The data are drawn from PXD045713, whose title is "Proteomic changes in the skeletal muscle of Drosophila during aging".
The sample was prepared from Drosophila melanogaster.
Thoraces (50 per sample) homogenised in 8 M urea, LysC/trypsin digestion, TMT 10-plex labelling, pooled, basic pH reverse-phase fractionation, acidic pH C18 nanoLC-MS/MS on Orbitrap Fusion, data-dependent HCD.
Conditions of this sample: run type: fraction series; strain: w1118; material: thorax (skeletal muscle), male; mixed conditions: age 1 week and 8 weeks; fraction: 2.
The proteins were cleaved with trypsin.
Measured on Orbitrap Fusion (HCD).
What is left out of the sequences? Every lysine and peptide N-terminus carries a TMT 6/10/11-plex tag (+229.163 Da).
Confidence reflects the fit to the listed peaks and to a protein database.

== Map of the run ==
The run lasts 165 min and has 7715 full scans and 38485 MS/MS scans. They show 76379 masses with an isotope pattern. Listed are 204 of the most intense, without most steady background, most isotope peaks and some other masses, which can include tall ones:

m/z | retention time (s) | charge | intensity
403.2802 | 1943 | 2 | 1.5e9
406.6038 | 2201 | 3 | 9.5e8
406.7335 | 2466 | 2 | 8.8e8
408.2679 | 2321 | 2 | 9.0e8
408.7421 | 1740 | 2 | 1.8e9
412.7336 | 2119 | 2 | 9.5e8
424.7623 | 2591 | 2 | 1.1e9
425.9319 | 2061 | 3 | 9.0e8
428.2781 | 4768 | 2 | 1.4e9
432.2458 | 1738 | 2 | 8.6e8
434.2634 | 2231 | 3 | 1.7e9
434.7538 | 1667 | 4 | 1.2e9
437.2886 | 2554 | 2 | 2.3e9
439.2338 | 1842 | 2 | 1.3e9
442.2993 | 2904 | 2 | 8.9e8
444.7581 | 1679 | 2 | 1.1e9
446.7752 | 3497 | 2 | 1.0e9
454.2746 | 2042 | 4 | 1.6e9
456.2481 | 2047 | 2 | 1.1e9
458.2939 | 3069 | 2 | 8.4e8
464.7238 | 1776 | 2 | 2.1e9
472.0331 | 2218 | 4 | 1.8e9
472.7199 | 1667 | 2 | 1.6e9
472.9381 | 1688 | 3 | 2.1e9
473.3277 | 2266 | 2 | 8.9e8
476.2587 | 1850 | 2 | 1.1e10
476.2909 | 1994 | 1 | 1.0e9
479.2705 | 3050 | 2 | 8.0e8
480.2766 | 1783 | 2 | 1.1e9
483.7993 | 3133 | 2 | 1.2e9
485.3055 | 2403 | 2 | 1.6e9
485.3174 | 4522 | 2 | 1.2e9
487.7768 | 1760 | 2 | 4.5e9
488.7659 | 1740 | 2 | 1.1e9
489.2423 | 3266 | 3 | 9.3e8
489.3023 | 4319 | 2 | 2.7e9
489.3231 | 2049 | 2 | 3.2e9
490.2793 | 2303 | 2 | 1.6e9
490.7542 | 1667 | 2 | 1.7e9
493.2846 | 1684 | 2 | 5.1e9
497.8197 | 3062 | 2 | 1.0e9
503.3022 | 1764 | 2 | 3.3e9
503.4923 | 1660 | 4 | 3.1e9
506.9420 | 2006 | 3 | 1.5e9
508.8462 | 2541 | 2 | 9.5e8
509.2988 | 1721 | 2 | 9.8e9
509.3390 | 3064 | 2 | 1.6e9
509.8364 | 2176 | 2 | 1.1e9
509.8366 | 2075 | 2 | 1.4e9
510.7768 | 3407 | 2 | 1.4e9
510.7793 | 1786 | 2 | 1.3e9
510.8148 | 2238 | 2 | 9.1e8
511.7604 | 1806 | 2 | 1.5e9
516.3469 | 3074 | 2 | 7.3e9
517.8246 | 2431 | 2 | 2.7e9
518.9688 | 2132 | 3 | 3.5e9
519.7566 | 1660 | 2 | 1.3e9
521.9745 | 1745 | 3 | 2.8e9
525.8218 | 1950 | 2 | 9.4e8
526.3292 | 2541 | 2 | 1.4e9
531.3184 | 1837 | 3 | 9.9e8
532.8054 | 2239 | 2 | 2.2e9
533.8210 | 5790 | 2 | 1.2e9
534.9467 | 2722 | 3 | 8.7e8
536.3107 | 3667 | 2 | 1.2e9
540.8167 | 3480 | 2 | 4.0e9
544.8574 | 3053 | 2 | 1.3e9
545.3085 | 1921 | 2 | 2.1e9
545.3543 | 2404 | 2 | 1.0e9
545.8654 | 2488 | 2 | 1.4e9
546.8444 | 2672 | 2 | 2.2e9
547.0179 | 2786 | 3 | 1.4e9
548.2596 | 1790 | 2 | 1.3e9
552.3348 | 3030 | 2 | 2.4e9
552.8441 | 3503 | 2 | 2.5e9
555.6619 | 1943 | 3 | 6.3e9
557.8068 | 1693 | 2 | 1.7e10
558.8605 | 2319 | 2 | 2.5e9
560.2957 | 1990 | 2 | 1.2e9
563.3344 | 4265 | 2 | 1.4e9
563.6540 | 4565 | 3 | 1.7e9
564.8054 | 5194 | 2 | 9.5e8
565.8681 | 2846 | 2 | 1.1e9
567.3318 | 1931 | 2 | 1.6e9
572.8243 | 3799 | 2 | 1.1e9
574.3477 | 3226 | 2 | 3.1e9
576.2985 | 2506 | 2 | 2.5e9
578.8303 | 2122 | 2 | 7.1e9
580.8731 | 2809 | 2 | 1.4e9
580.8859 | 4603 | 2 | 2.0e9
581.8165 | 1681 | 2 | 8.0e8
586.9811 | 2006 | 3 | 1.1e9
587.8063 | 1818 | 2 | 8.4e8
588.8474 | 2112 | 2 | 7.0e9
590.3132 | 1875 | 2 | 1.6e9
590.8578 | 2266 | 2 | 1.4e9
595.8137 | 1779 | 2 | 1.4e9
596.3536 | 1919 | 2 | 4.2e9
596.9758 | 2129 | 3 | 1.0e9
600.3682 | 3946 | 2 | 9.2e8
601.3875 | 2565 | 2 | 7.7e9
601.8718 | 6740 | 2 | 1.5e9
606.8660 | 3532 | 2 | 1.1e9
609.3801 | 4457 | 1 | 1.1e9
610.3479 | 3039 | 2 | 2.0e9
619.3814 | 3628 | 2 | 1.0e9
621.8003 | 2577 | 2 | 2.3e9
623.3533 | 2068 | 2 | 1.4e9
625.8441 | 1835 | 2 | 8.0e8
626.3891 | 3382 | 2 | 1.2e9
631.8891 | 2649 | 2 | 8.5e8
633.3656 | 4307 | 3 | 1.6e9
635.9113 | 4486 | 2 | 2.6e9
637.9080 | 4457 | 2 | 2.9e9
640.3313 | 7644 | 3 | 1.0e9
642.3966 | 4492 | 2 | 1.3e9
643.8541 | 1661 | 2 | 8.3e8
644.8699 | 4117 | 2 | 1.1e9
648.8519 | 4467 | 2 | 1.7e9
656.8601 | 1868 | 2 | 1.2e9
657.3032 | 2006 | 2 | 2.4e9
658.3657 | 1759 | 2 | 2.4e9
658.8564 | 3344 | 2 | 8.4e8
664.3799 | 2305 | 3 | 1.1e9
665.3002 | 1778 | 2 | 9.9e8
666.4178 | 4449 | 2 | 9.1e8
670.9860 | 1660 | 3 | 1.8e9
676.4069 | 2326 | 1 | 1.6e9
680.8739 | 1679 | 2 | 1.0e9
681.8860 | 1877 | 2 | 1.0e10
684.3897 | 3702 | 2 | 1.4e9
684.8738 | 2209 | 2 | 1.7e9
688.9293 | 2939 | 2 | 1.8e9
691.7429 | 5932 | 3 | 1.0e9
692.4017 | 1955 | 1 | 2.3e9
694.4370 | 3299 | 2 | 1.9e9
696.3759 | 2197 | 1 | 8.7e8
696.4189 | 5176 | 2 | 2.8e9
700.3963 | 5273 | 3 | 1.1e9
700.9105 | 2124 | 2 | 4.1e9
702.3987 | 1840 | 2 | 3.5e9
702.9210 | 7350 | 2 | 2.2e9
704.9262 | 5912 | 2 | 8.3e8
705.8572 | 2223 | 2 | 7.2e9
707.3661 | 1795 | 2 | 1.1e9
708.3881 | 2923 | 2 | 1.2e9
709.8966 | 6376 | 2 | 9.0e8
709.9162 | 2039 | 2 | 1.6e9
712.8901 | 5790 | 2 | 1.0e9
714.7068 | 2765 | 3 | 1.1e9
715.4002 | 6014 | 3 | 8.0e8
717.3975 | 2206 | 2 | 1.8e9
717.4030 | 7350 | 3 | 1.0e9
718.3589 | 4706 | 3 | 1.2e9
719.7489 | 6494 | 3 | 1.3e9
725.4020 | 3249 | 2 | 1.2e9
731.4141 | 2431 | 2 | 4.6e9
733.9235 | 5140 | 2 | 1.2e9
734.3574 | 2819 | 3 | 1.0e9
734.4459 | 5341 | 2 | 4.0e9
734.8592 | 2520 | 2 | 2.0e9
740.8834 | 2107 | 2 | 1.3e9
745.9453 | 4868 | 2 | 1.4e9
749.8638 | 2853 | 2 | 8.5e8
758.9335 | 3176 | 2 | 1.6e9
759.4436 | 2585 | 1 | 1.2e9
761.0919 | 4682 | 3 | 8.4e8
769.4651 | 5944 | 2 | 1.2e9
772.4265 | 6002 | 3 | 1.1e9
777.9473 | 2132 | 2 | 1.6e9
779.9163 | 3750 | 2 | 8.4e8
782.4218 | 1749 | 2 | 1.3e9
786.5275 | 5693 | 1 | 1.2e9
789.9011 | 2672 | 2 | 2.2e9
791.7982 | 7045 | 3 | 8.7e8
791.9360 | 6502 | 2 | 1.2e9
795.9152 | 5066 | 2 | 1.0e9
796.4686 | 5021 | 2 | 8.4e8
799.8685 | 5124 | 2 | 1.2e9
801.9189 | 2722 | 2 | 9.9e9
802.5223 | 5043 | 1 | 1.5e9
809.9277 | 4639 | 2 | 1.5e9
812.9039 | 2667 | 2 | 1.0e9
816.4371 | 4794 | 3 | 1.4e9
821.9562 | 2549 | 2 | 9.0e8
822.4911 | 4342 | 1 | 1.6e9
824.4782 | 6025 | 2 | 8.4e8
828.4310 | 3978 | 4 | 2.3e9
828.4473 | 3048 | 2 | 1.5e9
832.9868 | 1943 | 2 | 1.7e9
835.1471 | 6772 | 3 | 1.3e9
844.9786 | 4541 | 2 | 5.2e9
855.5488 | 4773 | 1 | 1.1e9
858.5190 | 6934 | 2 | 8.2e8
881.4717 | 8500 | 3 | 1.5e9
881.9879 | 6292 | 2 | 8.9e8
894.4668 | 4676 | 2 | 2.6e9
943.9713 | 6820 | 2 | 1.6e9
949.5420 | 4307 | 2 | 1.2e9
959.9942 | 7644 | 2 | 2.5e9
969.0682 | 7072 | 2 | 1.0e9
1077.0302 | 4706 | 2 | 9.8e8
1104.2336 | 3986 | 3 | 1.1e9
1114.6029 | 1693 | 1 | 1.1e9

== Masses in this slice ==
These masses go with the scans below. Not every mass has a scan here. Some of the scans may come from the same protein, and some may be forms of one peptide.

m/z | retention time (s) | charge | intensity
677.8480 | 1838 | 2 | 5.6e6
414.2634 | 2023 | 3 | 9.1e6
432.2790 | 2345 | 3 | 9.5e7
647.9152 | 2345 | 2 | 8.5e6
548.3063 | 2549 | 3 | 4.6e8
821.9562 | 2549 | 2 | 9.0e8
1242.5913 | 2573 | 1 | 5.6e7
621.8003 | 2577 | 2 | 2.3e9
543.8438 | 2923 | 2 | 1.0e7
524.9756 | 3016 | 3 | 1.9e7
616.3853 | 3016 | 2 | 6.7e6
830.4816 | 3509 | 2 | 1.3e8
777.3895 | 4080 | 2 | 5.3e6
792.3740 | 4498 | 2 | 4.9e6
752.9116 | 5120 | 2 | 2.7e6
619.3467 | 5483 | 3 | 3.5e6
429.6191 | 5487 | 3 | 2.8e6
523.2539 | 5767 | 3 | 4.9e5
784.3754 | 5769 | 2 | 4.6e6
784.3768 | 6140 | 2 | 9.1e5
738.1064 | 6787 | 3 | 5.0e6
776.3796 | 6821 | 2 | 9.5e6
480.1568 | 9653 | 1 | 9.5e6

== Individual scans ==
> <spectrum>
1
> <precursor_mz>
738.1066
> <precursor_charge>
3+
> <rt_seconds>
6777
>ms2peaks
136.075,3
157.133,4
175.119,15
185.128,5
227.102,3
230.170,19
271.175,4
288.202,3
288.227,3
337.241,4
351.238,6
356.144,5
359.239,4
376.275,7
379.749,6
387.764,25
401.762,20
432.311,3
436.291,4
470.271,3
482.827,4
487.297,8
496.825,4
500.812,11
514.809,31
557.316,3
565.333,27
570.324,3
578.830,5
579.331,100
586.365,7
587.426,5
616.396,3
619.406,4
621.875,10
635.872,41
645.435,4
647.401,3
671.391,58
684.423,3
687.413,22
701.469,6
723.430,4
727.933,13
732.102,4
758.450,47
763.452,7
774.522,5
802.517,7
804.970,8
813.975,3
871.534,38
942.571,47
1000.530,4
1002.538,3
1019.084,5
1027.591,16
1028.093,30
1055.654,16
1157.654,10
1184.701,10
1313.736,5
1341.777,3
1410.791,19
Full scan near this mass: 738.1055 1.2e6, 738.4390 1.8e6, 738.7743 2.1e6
Proposed peptides:
1) KNTPEEIALATVQALR - almost certain
Fragment matches:
157.13 → internal IA-CO
175.12 → y1
185.13 → internal IA
227.10 → internal PE
230.17 → intact tag
271.18 → y2-NH3
288.20 → y2
351.24 → b2++
356.14 → internal PEE
359.24 → y3
401.76 → b3++
470.27 → y4-NH3
487.30 → y4
514.81 → b5++
570.32 → b6-H2O++
579.33 → b6++
586.37 → y5
587.43 → b1
635.87 → b7++
671.39 → b8++
687.41 → y6
701.47 → b2
727.93 → b9++
732.10 → precursor-H2O+++
758.45 → y7
763.45 → b10++
774.52 → a3
802.52 → b3
804.97 → b11-H2O++
813.98 → b11++
871.53 → y8
942.57 → y9
1055.65 → y10
1157.65 → b6
1184.70 → y11
1313.74 → y12
1341.78 → b8
1410.79 → y13

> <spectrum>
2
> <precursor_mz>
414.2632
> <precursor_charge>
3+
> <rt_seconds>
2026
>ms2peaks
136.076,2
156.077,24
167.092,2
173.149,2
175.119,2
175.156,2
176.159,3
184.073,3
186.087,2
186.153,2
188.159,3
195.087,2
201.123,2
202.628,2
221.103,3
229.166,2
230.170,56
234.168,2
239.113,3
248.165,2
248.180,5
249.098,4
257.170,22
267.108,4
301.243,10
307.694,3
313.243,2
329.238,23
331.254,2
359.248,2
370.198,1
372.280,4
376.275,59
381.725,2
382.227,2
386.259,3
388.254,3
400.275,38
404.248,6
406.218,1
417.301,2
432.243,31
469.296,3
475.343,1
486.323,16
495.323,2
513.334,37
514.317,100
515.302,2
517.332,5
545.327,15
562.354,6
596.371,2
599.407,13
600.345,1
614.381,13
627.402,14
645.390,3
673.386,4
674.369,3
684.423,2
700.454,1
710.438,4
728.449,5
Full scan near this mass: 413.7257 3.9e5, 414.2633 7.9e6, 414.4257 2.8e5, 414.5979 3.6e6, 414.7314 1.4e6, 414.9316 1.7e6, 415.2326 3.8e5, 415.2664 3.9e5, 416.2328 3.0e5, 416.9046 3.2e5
Proposed peptides:
1) VANITHK - more likely than not
2) VANLTHK - less likely
Fragment matches, assuming the first:
186.09 → internal AN
221.10 → internal TH-H2O
230.17 → intact tag
239.11 → internal TH
257.17 → y2++
301.24 → a1
307.69 → y3++
329.24 → b1
359.25 → y1-NH3
372.28 → a2
376.28 → y1
400.28 → b2
486.32 → a3
495.32 → y2-H2O
513.33 → y2
514.32 → b3
596.37 → y3-H2O
599.41 → a4
614.38 → y3
627.40 → b4
700.45 → a5
710.44 → b5-H2O
728.45 → b5

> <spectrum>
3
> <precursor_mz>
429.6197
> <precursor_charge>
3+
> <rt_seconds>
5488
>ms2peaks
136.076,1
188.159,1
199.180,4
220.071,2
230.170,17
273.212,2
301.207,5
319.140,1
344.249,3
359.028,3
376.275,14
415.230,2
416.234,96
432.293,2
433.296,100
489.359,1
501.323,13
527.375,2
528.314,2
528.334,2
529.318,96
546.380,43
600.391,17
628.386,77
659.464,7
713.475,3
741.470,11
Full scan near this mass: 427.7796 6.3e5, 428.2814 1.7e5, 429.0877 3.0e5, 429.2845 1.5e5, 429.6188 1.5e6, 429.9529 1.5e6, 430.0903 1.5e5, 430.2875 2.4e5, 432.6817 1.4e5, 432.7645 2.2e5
Proposed peptides:
1) ADLVILGK - almost certain
Fragment matches:
230.17 → intact tag
273.21 → a1
301.21 → b1
376.28 → y1
416.23 → b2
433.30 → y2
501.32 → a3
529.32 → b3
546.38 → y3
600.39 → a4
628.39 → b4
659.46 → y4
713.48 → a5
741.47 → b5

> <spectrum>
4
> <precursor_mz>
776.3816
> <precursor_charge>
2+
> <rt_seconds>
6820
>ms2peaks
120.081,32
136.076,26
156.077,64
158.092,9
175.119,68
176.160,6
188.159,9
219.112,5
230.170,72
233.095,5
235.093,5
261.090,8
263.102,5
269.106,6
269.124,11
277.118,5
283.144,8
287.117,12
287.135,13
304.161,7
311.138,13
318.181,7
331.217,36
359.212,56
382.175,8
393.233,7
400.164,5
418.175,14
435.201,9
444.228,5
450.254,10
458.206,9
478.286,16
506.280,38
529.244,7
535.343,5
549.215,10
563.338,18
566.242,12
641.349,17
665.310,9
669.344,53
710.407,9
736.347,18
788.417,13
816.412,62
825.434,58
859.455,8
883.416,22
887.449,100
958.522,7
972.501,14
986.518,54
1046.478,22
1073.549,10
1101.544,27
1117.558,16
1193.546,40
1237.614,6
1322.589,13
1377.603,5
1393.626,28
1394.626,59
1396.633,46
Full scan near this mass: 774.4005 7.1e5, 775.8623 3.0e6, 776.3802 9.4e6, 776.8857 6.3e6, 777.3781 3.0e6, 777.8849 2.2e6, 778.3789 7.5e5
Proposed peptides:
1) EFYFAVMMER - almost certain
Fragment matches:
120.08 → imm F
136.08 → imm Y
158.09 → y1-NH3
175.12 → y1
219.11 → internal FA
230.17 → intact tag
233.10 → internal ME-CO
261.09 → internal ME
283.14 → internal FY-CO
287.14 → y2-NH3
304.16 → y2
311.14 → internal FY
318.18 → internal FAV
331.22 → a1
359.21 → b1
382.18 → internal YFA
418.18 → y3-NH3
435.20 → y3
458.21 → internal FYF
478.29 → a2
506.28 → b2
529.24 → internal FYFA
549.22 → y4-NH3
566.24 → y4
641.35 → a3
665.31 → y5
669.34 → b3
736.35 → y6
788.42 → a4
816.41 → b4
859.46 → a5
883.42 → y7
887.45 → b5
958.52 → a6
986.52 → b6
1046.48 → y8
1117.56 → b7
1193.55 → y9

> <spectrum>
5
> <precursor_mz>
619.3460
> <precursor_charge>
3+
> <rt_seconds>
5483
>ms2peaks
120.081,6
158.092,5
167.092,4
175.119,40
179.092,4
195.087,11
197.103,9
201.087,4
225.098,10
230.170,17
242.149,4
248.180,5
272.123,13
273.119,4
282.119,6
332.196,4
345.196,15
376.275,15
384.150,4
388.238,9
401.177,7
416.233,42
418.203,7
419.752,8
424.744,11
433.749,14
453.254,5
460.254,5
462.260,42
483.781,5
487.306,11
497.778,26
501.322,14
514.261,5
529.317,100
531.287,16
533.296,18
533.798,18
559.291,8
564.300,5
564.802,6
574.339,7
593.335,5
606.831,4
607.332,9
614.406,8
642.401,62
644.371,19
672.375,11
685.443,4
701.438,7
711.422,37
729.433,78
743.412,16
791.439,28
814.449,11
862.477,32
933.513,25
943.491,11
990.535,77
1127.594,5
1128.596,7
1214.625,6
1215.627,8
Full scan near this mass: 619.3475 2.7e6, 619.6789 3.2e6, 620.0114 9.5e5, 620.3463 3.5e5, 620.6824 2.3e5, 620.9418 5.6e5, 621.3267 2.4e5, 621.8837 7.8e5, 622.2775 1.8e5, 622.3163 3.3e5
Proposed peptides:
1) DALISHGAAFLLQDR - almost certain
Fragment matches:
120.08 → imm F
158.09 → y1-NH3
167.09 → internal HG-CO
175.12 → y1
195.09 → internal HG
197.10 → internal SH-CO
225.10 → internal SH
230.17 → intact tag
242.15 → internal LQ
273.12 → y2-NH3
282.12 → internal SHG
332.20 → internal AFL
345.20 → b1
388.24 → a2
401.18 → y3-NH3
416.23 → b2
418.20 → y3
424.74 → b6-H2O++
433.75 → b6++
453.25 → b7-H2O++
462.26 → b7++
497.78 → b8++
501.32 → a3
514.26 → y4-NH3
529.32 → b3
531.29 → y4
533.30 → b9++
533.80 → b9++ 13C
564.30 → y10++
564.80 → y10++ 13C
606.83 → b10++
614.41 → a4
642.40 → b4
644.37 → y5
701.44 → a5
711.42 → b5-H2O
729.43 → b5
791.44 → y6
862.48 → y7
933.51 → y8
990.54 → y9
1127.59 → y10
1128.60 → y10 13C
1214.63 → y11
1215.63 → y11 13C

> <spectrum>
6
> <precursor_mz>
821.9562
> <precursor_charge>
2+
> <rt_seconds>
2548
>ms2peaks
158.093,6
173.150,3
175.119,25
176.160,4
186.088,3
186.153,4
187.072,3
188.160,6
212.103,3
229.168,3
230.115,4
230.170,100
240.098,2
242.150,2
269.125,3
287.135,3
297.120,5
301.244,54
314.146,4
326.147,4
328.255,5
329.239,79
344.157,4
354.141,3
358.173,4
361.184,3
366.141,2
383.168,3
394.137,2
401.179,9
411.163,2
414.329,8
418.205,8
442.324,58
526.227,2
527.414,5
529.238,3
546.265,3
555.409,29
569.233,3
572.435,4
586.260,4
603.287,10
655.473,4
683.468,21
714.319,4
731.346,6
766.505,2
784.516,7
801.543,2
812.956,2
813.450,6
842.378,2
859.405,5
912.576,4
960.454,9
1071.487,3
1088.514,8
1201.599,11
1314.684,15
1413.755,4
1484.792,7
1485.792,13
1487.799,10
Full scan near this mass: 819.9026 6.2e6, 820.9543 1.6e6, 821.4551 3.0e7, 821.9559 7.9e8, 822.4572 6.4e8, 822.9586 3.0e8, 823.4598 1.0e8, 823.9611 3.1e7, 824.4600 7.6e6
Proposed peptides:
1) VLLQTQQGQGGER - almost certain
Fragment matches:
158.09 → y1-NH3
175.12 → y1
186.09 → internal QG
187.07 → internal GE
212.10 → internal QT-H2O
230.12 → internal QT
230.17 → intact tag
242.15 → internal LQ
287.14 → y2-NH3
301.24 → a1
314.15 → internal QQG
329.24 → b1
344.16 → y3-NH3
358.17 → internal QTQ
361.18 → y3
401.18 → y4-NH3
414.33 → a2
418.21 → y4
442.32 → b2
527.41 → a3
529.24 → y5-NH3
546.27 → y5
555.41 → b3
586.26 → y6-NH3
603.29 → y6
655.47 → a4
683.47 → b4
714.32 → y7-NH3
731.35 → y7
766.51 → b5-H2O
784.52 → b5
812.96 → precursor-H2O++
813.45 → precursor-NH3++
842.38 → y8-NH3
859.41 → y8
912.58 → b6
960.45 → y9
1071.49 → y10-NH3
1088.51 → y10
1201.60 → y11
1314.68 → y12

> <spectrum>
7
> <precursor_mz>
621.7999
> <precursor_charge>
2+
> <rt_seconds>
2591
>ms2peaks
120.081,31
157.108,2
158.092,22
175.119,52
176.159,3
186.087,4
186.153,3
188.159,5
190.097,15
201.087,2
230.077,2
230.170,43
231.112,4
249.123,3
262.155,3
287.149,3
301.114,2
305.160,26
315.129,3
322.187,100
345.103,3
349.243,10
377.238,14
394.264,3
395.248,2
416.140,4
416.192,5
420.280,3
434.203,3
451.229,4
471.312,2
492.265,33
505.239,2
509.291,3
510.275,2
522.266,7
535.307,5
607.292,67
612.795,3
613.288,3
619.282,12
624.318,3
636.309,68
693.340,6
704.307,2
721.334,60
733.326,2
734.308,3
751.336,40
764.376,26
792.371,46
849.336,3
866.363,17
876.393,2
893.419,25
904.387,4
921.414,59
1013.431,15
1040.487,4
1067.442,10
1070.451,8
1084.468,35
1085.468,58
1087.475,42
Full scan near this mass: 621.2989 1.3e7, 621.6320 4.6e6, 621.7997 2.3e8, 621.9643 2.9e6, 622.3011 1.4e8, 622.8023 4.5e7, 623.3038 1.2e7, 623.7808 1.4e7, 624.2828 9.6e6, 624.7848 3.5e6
Proposed peptides:
1) FDDNAEFR - almost certain
Fragment matches:
120.08 → imm F
157.11 → y1-H2O
158.09 → y1-NH3
175.12 → y1
186.09 → internal NA
201.09 → internal AE
230.08 → internal DN
230.17 → intact tag
301.11 → internal DNA
305.16 → y2-NH3
315.13 → internal NAE
322.19 → y2
345.10 → internal DDN
349.24 → a1
377.24 → b1
416.14 → internal DDNA
434.20 → y3-NH3
451.23 → y3
492.27 → b2
505.24 → y4-NH3
522.27 → y4
607.29 → b3
612.80 → precursor-H2O++
613.29 → precursor-NH3++
619.28 → y5-NH3
636.31 → y5
693.34 → a4
704.31 → b4-NH3
721.33 → b4
733.33 → y6-H2O
734.31 → y6-NH3
751.34 → y6
764.38 → a5
792.37 → b5
849.34 → y7-NH3
866.36 → y7
893.42 → a6
904.39 → b6-NH3
921.41 → b6

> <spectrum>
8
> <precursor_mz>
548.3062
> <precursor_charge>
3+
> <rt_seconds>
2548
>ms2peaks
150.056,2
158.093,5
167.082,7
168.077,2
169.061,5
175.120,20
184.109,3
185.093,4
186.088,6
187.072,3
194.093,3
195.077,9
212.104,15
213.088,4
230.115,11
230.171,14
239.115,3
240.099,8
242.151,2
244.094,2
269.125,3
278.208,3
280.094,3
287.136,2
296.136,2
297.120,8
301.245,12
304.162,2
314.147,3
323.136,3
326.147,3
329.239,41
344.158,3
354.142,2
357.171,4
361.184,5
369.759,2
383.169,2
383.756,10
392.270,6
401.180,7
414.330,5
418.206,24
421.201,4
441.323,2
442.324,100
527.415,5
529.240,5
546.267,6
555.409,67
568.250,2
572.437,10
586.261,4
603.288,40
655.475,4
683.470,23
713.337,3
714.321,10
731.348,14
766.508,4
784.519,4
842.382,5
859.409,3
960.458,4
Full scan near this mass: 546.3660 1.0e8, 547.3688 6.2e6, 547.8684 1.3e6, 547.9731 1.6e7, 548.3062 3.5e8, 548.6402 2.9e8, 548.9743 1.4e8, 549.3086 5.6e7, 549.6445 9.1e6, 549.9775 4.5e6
The same neutral mass as scan 6, at another charge and at about the same time. Recurring here: that scan's y1, y3, y4, y5, y6, y7, y8 and y9.
Proposed peptides:
1) VLLQTQQGQGGER - almost certain
Fragment matches:
158.09 → y1-NH3
169.06 → internal GE-H2O
175.12 → y1
186.09 → internal QG
187.07 → internal GE
212.10 → internal QT-H2O
230.12 → internal QT
230.17 → intact tag
242.15 → internal LQ
244.09 → internal GGE
287.14 → y2-NH3
301.25 → a1
304.16 → y2
314.15 → internal QQG
329.24 → b1
344.16 → y3-NH3
357.17 → y7-H2O++
361.18 → y3
401.18 → y4-NH3
414.33 → a2
418.21 → y4
421.20 → y8-H2O++
442.32 → b2
527.42 → a3
529.24 → y5-NH3
546.27 → y5
555.41 → b3
586.26 → y6-NH3
603.29 → y6
655.48 → a4
683.47 → b4
713.34 → y7-H2O
714.32 → y7-NH3
731.35 → y7
766.51 → b5-H2O
784.52 → b5
842.38 → y8-NH3
859.41 → y8
960.46 → y9

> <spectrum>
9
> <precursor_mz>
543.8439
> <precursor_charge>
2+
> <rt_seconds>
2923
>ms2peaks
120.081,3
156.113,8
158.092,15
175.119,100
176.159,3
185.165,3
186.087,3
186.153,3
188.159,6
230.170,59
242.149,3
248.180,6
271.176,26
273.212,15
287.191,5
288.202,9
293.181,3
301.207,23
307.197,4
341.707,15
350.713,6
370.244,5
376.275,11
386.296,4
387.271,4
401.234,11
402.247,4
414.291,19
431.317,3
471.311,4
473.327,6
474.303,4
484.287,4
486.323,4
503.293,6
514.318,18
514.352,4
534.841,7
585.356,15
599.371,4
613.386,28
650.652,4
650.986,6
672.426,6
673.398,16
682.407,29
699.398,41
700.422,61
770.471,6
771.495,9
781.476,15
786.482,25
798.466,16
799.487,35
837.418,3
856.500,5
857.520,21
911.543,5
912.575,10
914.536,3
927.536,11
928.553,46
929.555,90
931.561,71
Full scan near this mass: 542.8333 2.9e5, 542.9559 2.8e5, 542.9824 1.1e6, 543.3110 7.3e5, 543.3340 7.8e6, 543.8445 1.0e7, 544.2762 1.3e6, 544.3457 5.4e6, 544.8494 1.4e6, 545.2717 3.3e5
Proposed peptides:
1) ALQASVLR - almost certain
Fragment matches:
158.09 → y1-NH3
175.12 → y1
230.17 → intact tag
242.15 → internal LQ
271.18 → y2-NH3
273.21 → a1
288.20 → y2
301.21 → b1
370.24 → y3-NH3
386.30 → a2
387.27 → y3
414.29 → b2
474.30 → y4
514.35 → a3
534.84 → precursor-H2O++
613.39 → b4
672.43 → a5
673.40 → y6
682.41 → b5-H2O
700.42 → b5
771.50 → a6
781.48 → b6-H2O
786.48 → y7
799.49 → b6
912.58 → b7

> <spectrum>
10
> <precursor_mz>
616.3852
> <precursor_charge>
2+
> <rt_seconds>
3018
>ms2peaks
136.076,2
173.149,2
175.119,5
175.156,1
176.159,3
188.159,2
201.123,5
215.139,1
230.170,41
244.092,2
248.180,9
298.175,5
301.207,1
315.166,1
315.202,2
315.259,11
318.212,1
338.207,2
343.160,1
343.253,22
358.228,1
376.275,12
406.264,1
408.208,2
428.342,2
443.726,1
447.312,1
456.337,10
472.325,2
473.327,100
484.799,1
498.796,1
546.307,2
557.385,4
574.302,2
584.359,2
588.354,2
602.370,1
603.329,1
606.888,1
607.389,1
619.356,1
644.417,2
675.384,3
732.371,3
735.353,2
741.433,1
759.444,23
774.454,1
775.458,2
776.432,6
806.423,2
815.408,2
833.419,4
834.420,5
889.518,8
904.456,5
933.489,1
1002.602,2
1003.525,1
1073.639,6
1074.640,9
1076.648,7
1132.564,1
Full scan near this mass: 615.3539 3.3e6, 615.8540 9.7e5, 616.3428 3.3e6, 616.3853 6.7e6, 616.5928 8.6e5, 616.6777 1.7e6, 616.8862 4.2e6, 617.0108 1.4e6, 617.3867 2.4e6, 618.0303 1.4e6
Proposed peptides:
1) IITSDPK - almost certain
Fragment matches:
215.14 → internal IT
230.17 → intact tag
315.26 → a1
343.25 → b1
376.28 → y1
428.34 → a2
456.34 → b2
473.33 → y2
557.39 → b3
588.35 → y3
644.42 → b4
675.38 → y4
741.43 → b5-H2O
759.44 → b5
776.43 → y5
889.52 → y6

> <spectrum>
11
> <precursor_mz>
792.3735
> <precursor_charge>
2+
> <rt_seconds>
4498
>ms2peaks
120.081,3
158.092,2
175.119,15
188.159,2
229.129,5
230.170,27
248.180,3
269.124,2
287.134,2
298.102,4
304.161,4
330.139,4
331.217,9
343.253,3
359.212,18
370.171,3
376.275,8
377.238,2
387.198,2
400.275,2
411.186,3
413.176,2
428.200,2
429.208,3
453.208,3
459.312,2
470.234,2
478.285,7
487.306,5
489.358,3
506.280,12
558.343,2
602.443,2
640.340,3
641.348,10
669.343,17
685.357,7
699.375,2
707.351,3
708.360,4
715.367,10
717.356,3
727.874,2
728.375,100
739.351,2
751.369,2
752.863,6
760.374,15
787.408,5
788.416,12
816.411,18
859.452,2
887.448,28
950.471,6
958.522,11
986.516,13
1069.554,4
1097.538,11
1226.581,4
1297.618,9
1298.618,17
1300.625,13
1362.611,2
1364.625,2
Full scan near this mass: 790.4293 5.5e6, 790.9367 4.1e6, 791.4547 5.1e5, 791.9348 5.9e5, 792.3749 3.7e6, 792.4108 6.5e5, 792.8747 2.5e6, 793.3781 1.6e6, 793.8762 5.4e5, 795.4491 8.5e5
Compared with scan 4, this peptide measures about 31.98 Da heavier. The peaks in common include that scan's b1, b2, b3, b4, b5, b6, y1 and y2.
Proposed peptides:
1) EFYFAVM[Oxidation]M[Oxidation]ER - almost certain
Fragment matches:
120.08 → imm F
158.09 → y1-NH3
175.12 → y1
230.17 → intact tag
287.13 → y2-NH3
304.16 → y2
331.22 → a1
359.21 → b1
387.20 → y3-CH4SO
478.29 → a2
506.28 → b2
641.35 → a3
669.34 → b3
760.37 → precursor-CH4SO++
788.42 → a4
816.41 → b4
859.45 → a5
887.45 → b5
958.52 → a6
986.52 → b6
1069.55 → b7-CH4SO

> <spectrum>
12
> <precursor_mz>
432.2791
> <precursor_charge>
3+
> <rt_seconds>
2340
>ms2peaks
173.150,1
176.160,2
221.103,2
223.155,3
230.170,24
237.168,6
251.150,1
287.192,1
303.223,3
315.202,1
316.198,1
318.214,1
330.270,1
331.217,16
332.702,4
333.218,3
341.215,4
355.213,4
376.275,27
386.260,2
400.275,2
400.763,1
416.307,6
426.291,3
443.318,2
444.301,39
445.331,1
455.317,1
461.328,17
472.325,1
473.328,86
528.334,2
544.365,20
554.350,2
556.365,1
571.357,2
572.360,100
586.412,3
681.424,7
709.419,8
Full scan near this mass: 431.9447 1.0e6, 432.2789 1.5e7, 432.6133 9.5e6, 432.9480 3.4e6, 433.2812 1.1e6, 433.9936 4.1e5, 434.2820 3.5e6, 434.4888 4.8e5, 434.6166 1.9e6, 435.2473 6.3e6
Proposed peptides:
1) TLQHLPK - almost certain
Fragment matches:
223.16 → internal HL-CO
230.17 → intact tag
237.17 → y2++
251.15 → internal HL
303.22 → a1
331.22 → b1
355.21 → b4++
376.28 → y1
416.31 → a2
426.29 → b2-H2O
444.30 → b2
455.32 → y2-H2O
473.33 → y2
544.37 → a3
554.35 → b3-H2O
572.36 → b3
586.41 → y3
681.42 → a4
709.42 → b4

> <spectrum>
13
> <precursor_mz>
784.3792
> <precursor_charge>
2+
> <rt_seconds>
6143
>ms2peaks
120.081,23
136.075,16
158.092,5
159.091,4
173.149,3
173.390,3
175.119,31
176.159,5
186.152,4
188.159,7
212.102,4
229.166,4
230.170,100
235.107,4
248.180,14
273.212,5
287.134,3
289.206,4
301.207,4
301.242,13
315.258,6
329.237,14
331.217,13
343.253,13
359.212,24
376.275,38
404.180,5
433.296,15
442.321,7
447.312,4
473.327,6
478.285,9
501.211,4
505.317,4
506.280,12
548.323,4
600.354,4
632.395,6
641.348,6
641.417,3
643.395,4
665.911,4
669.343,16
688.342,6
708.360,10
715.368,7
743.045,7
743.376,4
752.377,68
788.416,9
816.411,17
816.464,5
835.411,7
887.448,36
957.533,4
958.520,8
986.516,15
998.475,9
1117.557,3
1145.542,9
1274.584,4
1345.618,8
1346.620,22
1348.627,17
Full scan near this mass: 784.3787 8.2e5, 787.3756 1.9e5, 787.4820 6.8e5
Relative to scan 11, the neutral mass is about 15.99 Da lighter. Shared peaks include scan 11's b1, b2, b3, b4, b5, b6 and y1.
Proposed peptides:
1) EFYFAVMM[Oxidation]ER - highly likely
2) EFYFAVM[Oxidation]MER - less likely
Fragment matches, assuming the first:
120.08 → imm F
136.08 → imm Y
158.09 → y1-NH3
175.12 → y1
230.17 → intact tag
287.13 → y2-NH3
331.22 → a1
359.21 → b1
478.29 → a2
506.28 → b2
641.35 → a3
669.34 → b3
688.34 → y6-CH4SO
752.38 → precursor-CH4SO++
788.42 → a4
816.41 → b4
835.41 → y7-CH4SO
887.45 → b5
958.52 → a6
986.52 → b6
998.48 → y8-CH4SO
1117.56 → b7
1145.54 → y9-CH4SO

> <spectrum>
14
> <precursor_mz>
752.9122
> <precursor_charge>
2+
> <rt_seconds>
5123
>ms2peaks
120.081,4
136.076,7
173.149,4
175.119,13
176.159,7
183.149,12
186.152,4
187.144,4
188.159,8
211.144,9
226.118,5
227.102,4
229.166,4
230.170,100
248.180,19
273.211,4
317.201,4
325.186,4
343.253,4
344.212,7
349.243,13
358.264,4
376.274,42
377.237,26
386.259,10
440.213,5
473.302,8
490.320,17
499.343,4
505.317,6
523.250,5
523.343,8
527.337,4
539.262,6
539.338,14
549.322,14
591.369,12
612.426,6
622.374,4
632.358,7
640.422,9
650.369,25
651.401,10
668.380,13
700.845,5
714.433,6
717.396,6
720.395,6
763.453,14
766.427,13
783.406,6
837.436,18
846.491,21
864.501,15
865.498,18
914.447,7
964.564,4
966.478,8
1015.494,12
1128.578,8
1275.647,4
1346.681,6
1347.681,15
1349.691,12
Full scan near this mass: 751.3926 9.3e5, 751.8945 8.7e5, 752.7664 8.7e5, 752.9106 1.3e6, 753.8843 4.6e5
Proposed peptides:
1) FLTMDEYK - almost certain
Fragment matches:
120.08 → imm F
136.08 → imm Y
230.17 → intact tag
349.24 → a1
358.26 → y1-H2O
376.27 → y1
377.24 → b1
490.32 → b2
539.34 → y2
591.37 → b3
650.37 → y3-H2O
668.38 → y3
783.41 → y4
837.44 → b5
914.45 → y5
966.48 → b6
1015.49 → y6
1128.58 → y7

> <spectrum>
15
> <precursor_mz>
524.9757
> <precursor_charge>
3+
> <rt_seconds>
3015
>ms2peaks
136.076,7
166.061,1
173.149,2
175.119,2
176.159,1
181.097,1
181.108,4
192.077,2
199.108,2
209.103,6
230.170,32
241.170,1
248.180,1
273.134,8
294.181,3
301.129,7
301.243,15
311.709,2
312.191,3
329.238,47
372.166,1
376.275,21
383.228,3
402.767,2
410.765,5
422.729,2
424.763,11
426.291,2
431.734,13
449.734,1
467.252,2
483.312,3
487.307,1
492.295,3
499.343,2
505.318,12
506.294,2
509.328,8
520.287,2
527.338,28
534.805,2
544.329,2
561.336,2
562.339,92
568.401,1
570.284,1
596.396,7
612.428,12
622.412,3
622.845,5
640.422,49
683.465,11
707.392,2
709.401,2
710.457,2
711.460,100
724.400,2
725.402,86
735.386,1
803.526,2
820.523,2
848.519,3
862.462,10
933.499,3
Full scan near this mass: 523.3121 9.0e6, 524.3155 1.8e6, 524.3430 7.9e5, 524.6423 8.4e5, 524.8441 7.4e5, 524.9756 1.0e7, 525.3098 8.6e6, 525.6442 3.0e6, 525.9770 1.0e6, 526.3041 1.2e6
Proposed peptides:
1) VPTLAHYGEK - almost certain
Fragment matches:
136.08 → imm Y
181.10 → internal PT-H2O
181.11 → internal AH-CO
199.11 → internal PT
209.10 → internal AH
230.17 → intact tag
273.13 → internal HY-CO
294.18 → internal PTL-H2O
301.13 → internal HY
301.24 → a1
312.19 → internal PTL
329.24 → b1
372.17 → internal AHY
376.28 → y1
383.23 → internal PTLA
422.73 → y5-H2O++
424.76 → b6++
426.29 → b2
431.73 → y5++
467.25 → y6++
487.31 → y2-H2O
499.34 → a3
505.32 → y2
506.29 → b7++
509.33 → b3-H2O
520.29 → internal PTLAH
527.34 → b3
534.81 → b8++
544.33 → y3-H2O
562.34 → y3
612.43 → a4
622.41 → b4-H2O
622.85 → y9++
640.42 → b4
683.47 → a5
707.39 → y4-H2O
711.46 → b5
725.40 → y4
820.52 → a6
848.52 → b6
862.46 → y5
933.50 → y6

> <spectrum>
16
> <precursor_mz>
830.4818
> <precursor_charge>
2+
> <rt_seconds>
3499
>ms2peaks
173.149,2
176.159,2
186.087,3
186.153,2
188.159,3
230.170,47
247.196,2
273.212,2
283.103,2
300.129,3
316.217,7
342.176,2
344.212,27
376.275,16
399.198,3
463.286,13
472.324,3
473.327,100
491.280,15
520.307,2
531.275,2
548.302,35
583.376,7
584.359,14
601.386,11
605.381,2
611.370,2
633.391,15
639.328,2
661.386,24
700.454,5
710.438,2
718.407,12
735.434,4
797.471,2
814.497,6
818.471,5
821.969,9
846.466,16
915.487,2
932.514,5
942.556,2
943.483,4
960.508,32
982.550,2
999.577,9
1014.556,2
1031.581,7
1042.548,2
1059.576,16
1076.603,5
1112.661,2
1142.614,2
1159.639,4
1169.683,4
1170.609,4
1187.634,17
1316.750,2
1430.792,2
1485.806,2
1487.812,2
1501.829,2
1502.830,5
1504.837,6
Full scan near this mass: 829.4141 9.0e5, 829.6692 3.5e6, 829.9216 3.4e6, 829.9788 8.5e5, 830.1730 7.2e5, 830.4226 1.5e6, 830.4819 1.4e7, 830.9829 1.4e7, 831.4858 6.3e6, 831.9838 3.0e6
Proposed peptides:
1) NFGIGQNVQPK - almost certain
Fragment matches:
186.09 → internal GQ
230.17 → intact tag
300.13 → internal GQN
316.22 → a1
342.18 → internal QNV
344.21 → b1
376.28 → y1
399.20 → internal GQNV
463.29 → a2
473.33 → y2
491.28 → b2
520.31 → a3
531.28 → b3-NH3
548.30 → b3
583.38 → y3-H2O
584.36 → y3-NH3
601.39 → y3
633.39 → a4
661.39 → b4
700.45 → y4
718.41 → b5
797.47 → y5-NH3
814.50 → y5
818.47 → a6
821.97 → precursor-NH3++
846.47 → b6
932.51 → a7
942.56 → y6
943.48 → b7-NH3
960.51 → b7
982.55 → y7-NH3
999.58 → y7
1031.58 → a8
1042.55 → b8-NH3
1059.58 → b8
1112.66 → y8
1159.64 → a9
1169.68 → y9
1170.61 → b9-NH3
1187.63 → b9
1316.75 → y10

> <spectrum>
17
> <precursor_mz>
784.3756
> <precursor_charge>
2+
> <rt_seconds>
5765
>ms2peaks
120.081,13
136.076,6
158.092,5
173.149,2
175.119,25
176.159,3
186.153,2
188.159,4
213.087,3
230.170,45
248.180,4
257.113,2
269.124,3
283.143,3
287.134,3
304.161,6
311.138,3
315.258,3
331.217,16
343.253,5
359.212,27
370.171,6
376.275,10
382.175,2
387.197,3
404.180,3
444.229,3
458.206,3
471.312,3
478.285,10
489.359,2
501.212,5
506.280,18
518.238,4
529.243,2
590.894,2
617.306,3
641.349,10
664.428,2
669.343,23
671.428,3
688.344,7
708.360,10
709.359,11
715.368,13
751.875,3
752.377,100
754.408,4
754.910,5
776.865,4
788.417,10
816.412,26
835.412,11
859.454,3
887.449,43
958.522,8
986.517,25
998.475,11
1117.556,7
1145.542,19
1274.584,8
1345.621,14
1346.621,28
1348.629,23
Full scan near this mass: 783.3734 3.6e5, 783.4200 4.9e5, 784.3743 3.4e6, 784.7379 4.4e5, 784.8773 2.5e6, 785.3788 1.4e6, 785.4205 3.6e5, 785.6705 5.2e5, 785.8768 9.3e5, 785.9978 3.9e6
The same precursor as scan 13, but 6 min earlier. Recurring here: scan 13's b1, b2, b3, b4, b5, b6, b7 and y1.
Proposed peptides:
1) EFYFAVMM[Oxidation]ER - highly likely
2) EFYFAVM[Oxidation]MER - less likely
Fragment matches, assuming the first:
120.08 → imm F
136.08 → imm Y
158.09 → y1-NH3
175.12 → y1
230.17 → intact tag
287.13 → y2-NH3
304.16 → y2
331.22 → a1
359.21 → b1
382.18 → internal YFA
387.20 → y3-CH4SO
458.21 → internal FYF
478.29 → a2
506.28 → b2
518.24 → y4-CH4SO
529.24 → internal FYFA
617.31 → y5-CH4SO
641.35 → a3
669.34 → b3
688.34 → y6-CH4SO
752.38 → precursor-CH4SO++
788.42 → a4
816.41 → b4
835.41 → y7-CH4SO
859.45 → a5
887.45 → b5
958.52 → a6
986.52 → b6
998.48 → y8-CH4SO
1117.56 → b7
1145.54 → y9-CH4SO

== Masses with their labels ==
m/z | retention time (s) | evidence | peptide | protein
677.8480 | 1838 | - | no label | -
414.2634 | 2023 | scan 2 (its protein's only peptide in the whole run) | VANITHK (I or L uncertain) | wdb (rests on one peptide)
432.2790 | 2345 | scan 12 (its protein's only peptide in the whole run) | TLQHLPK | Uncharacterized protein, isoform A (Q8IPV3) (rests on one peptide)
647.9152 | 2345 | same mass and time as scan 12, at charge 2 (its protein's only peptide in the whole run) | TLQHLPK | Uncharacterized protein, isoform A (Q8IPV3) (rests on one peptide)
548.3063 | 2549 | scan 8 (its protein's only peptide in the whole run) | VLLQTQQGQGGER | colt (rests on one peptide)
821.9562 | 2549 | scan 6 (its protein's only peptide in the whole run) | VLLQTQQGQGGER | colt (rests on one peptide)
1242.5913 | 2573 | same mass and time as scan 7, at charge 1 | FDDNAEFR | ScsbetaA
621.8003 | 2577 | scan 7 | FDDNAEFR | ScsbetaA
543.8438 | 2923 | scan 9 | ALQASVLR | Ald1
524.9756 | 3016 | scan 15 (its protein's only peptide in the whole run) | VPTLAHYGEK | LP23833p (Q9VBT6) (rests on one peptide)
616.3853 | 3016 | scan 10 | IITSDPK | ScsbetaA
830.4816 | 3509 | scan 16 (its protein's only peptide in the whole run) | NFGIGQNVQPK | RpL7A (rests on one peptide)
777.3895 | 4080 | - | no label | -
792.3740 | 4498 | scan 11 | EFYFAVM[Oxidation]M[Oxidation]ER | ScsbetaA
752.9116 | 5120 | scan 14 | FLTMDEYK | Itpr
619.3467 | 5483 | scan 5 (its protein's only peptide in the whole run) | DALISHGAAFLLQDR | Polr1B (rests on one peptide)
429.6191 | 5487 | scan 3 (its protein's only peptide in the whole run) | ADLVILGK | Etfb (rests on one peptide)
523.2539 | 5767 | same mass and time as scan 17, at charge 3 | EFYFAVMM[Oxidation]ER (site uncertain) | ScsbetaA
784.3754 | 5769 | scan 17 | EFYFAVMM[Oxidation]ER (site uncertain) | ScsbetaA
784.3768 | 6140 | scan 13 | EFYFAVMM[Oxidation]ER (site uncertain) | ScsbetaA
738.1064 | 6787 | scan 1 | KNTPEEIALATVQALR | Ald1
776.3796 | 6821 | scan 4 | EFYFAVMMER | ScsbetaA
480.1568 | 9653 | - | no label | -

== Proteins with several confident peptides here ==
- Scans 1 and 9: 2 peptides of Fructose-bisphosphate aldolase (Ald1, P07764). These scans cover residues 242-257 and 304-311 of its 361 residues.
- Scans 4, 7, 10, 11, 13 and 17: 3 peptides of Succinate--CoA ligase [ADP-forming] subunit beta, mitochondrial (ScsbetaA, Q95U38). These scans cover residues 151-160, 263-270 and 349-355 of its 503 residues.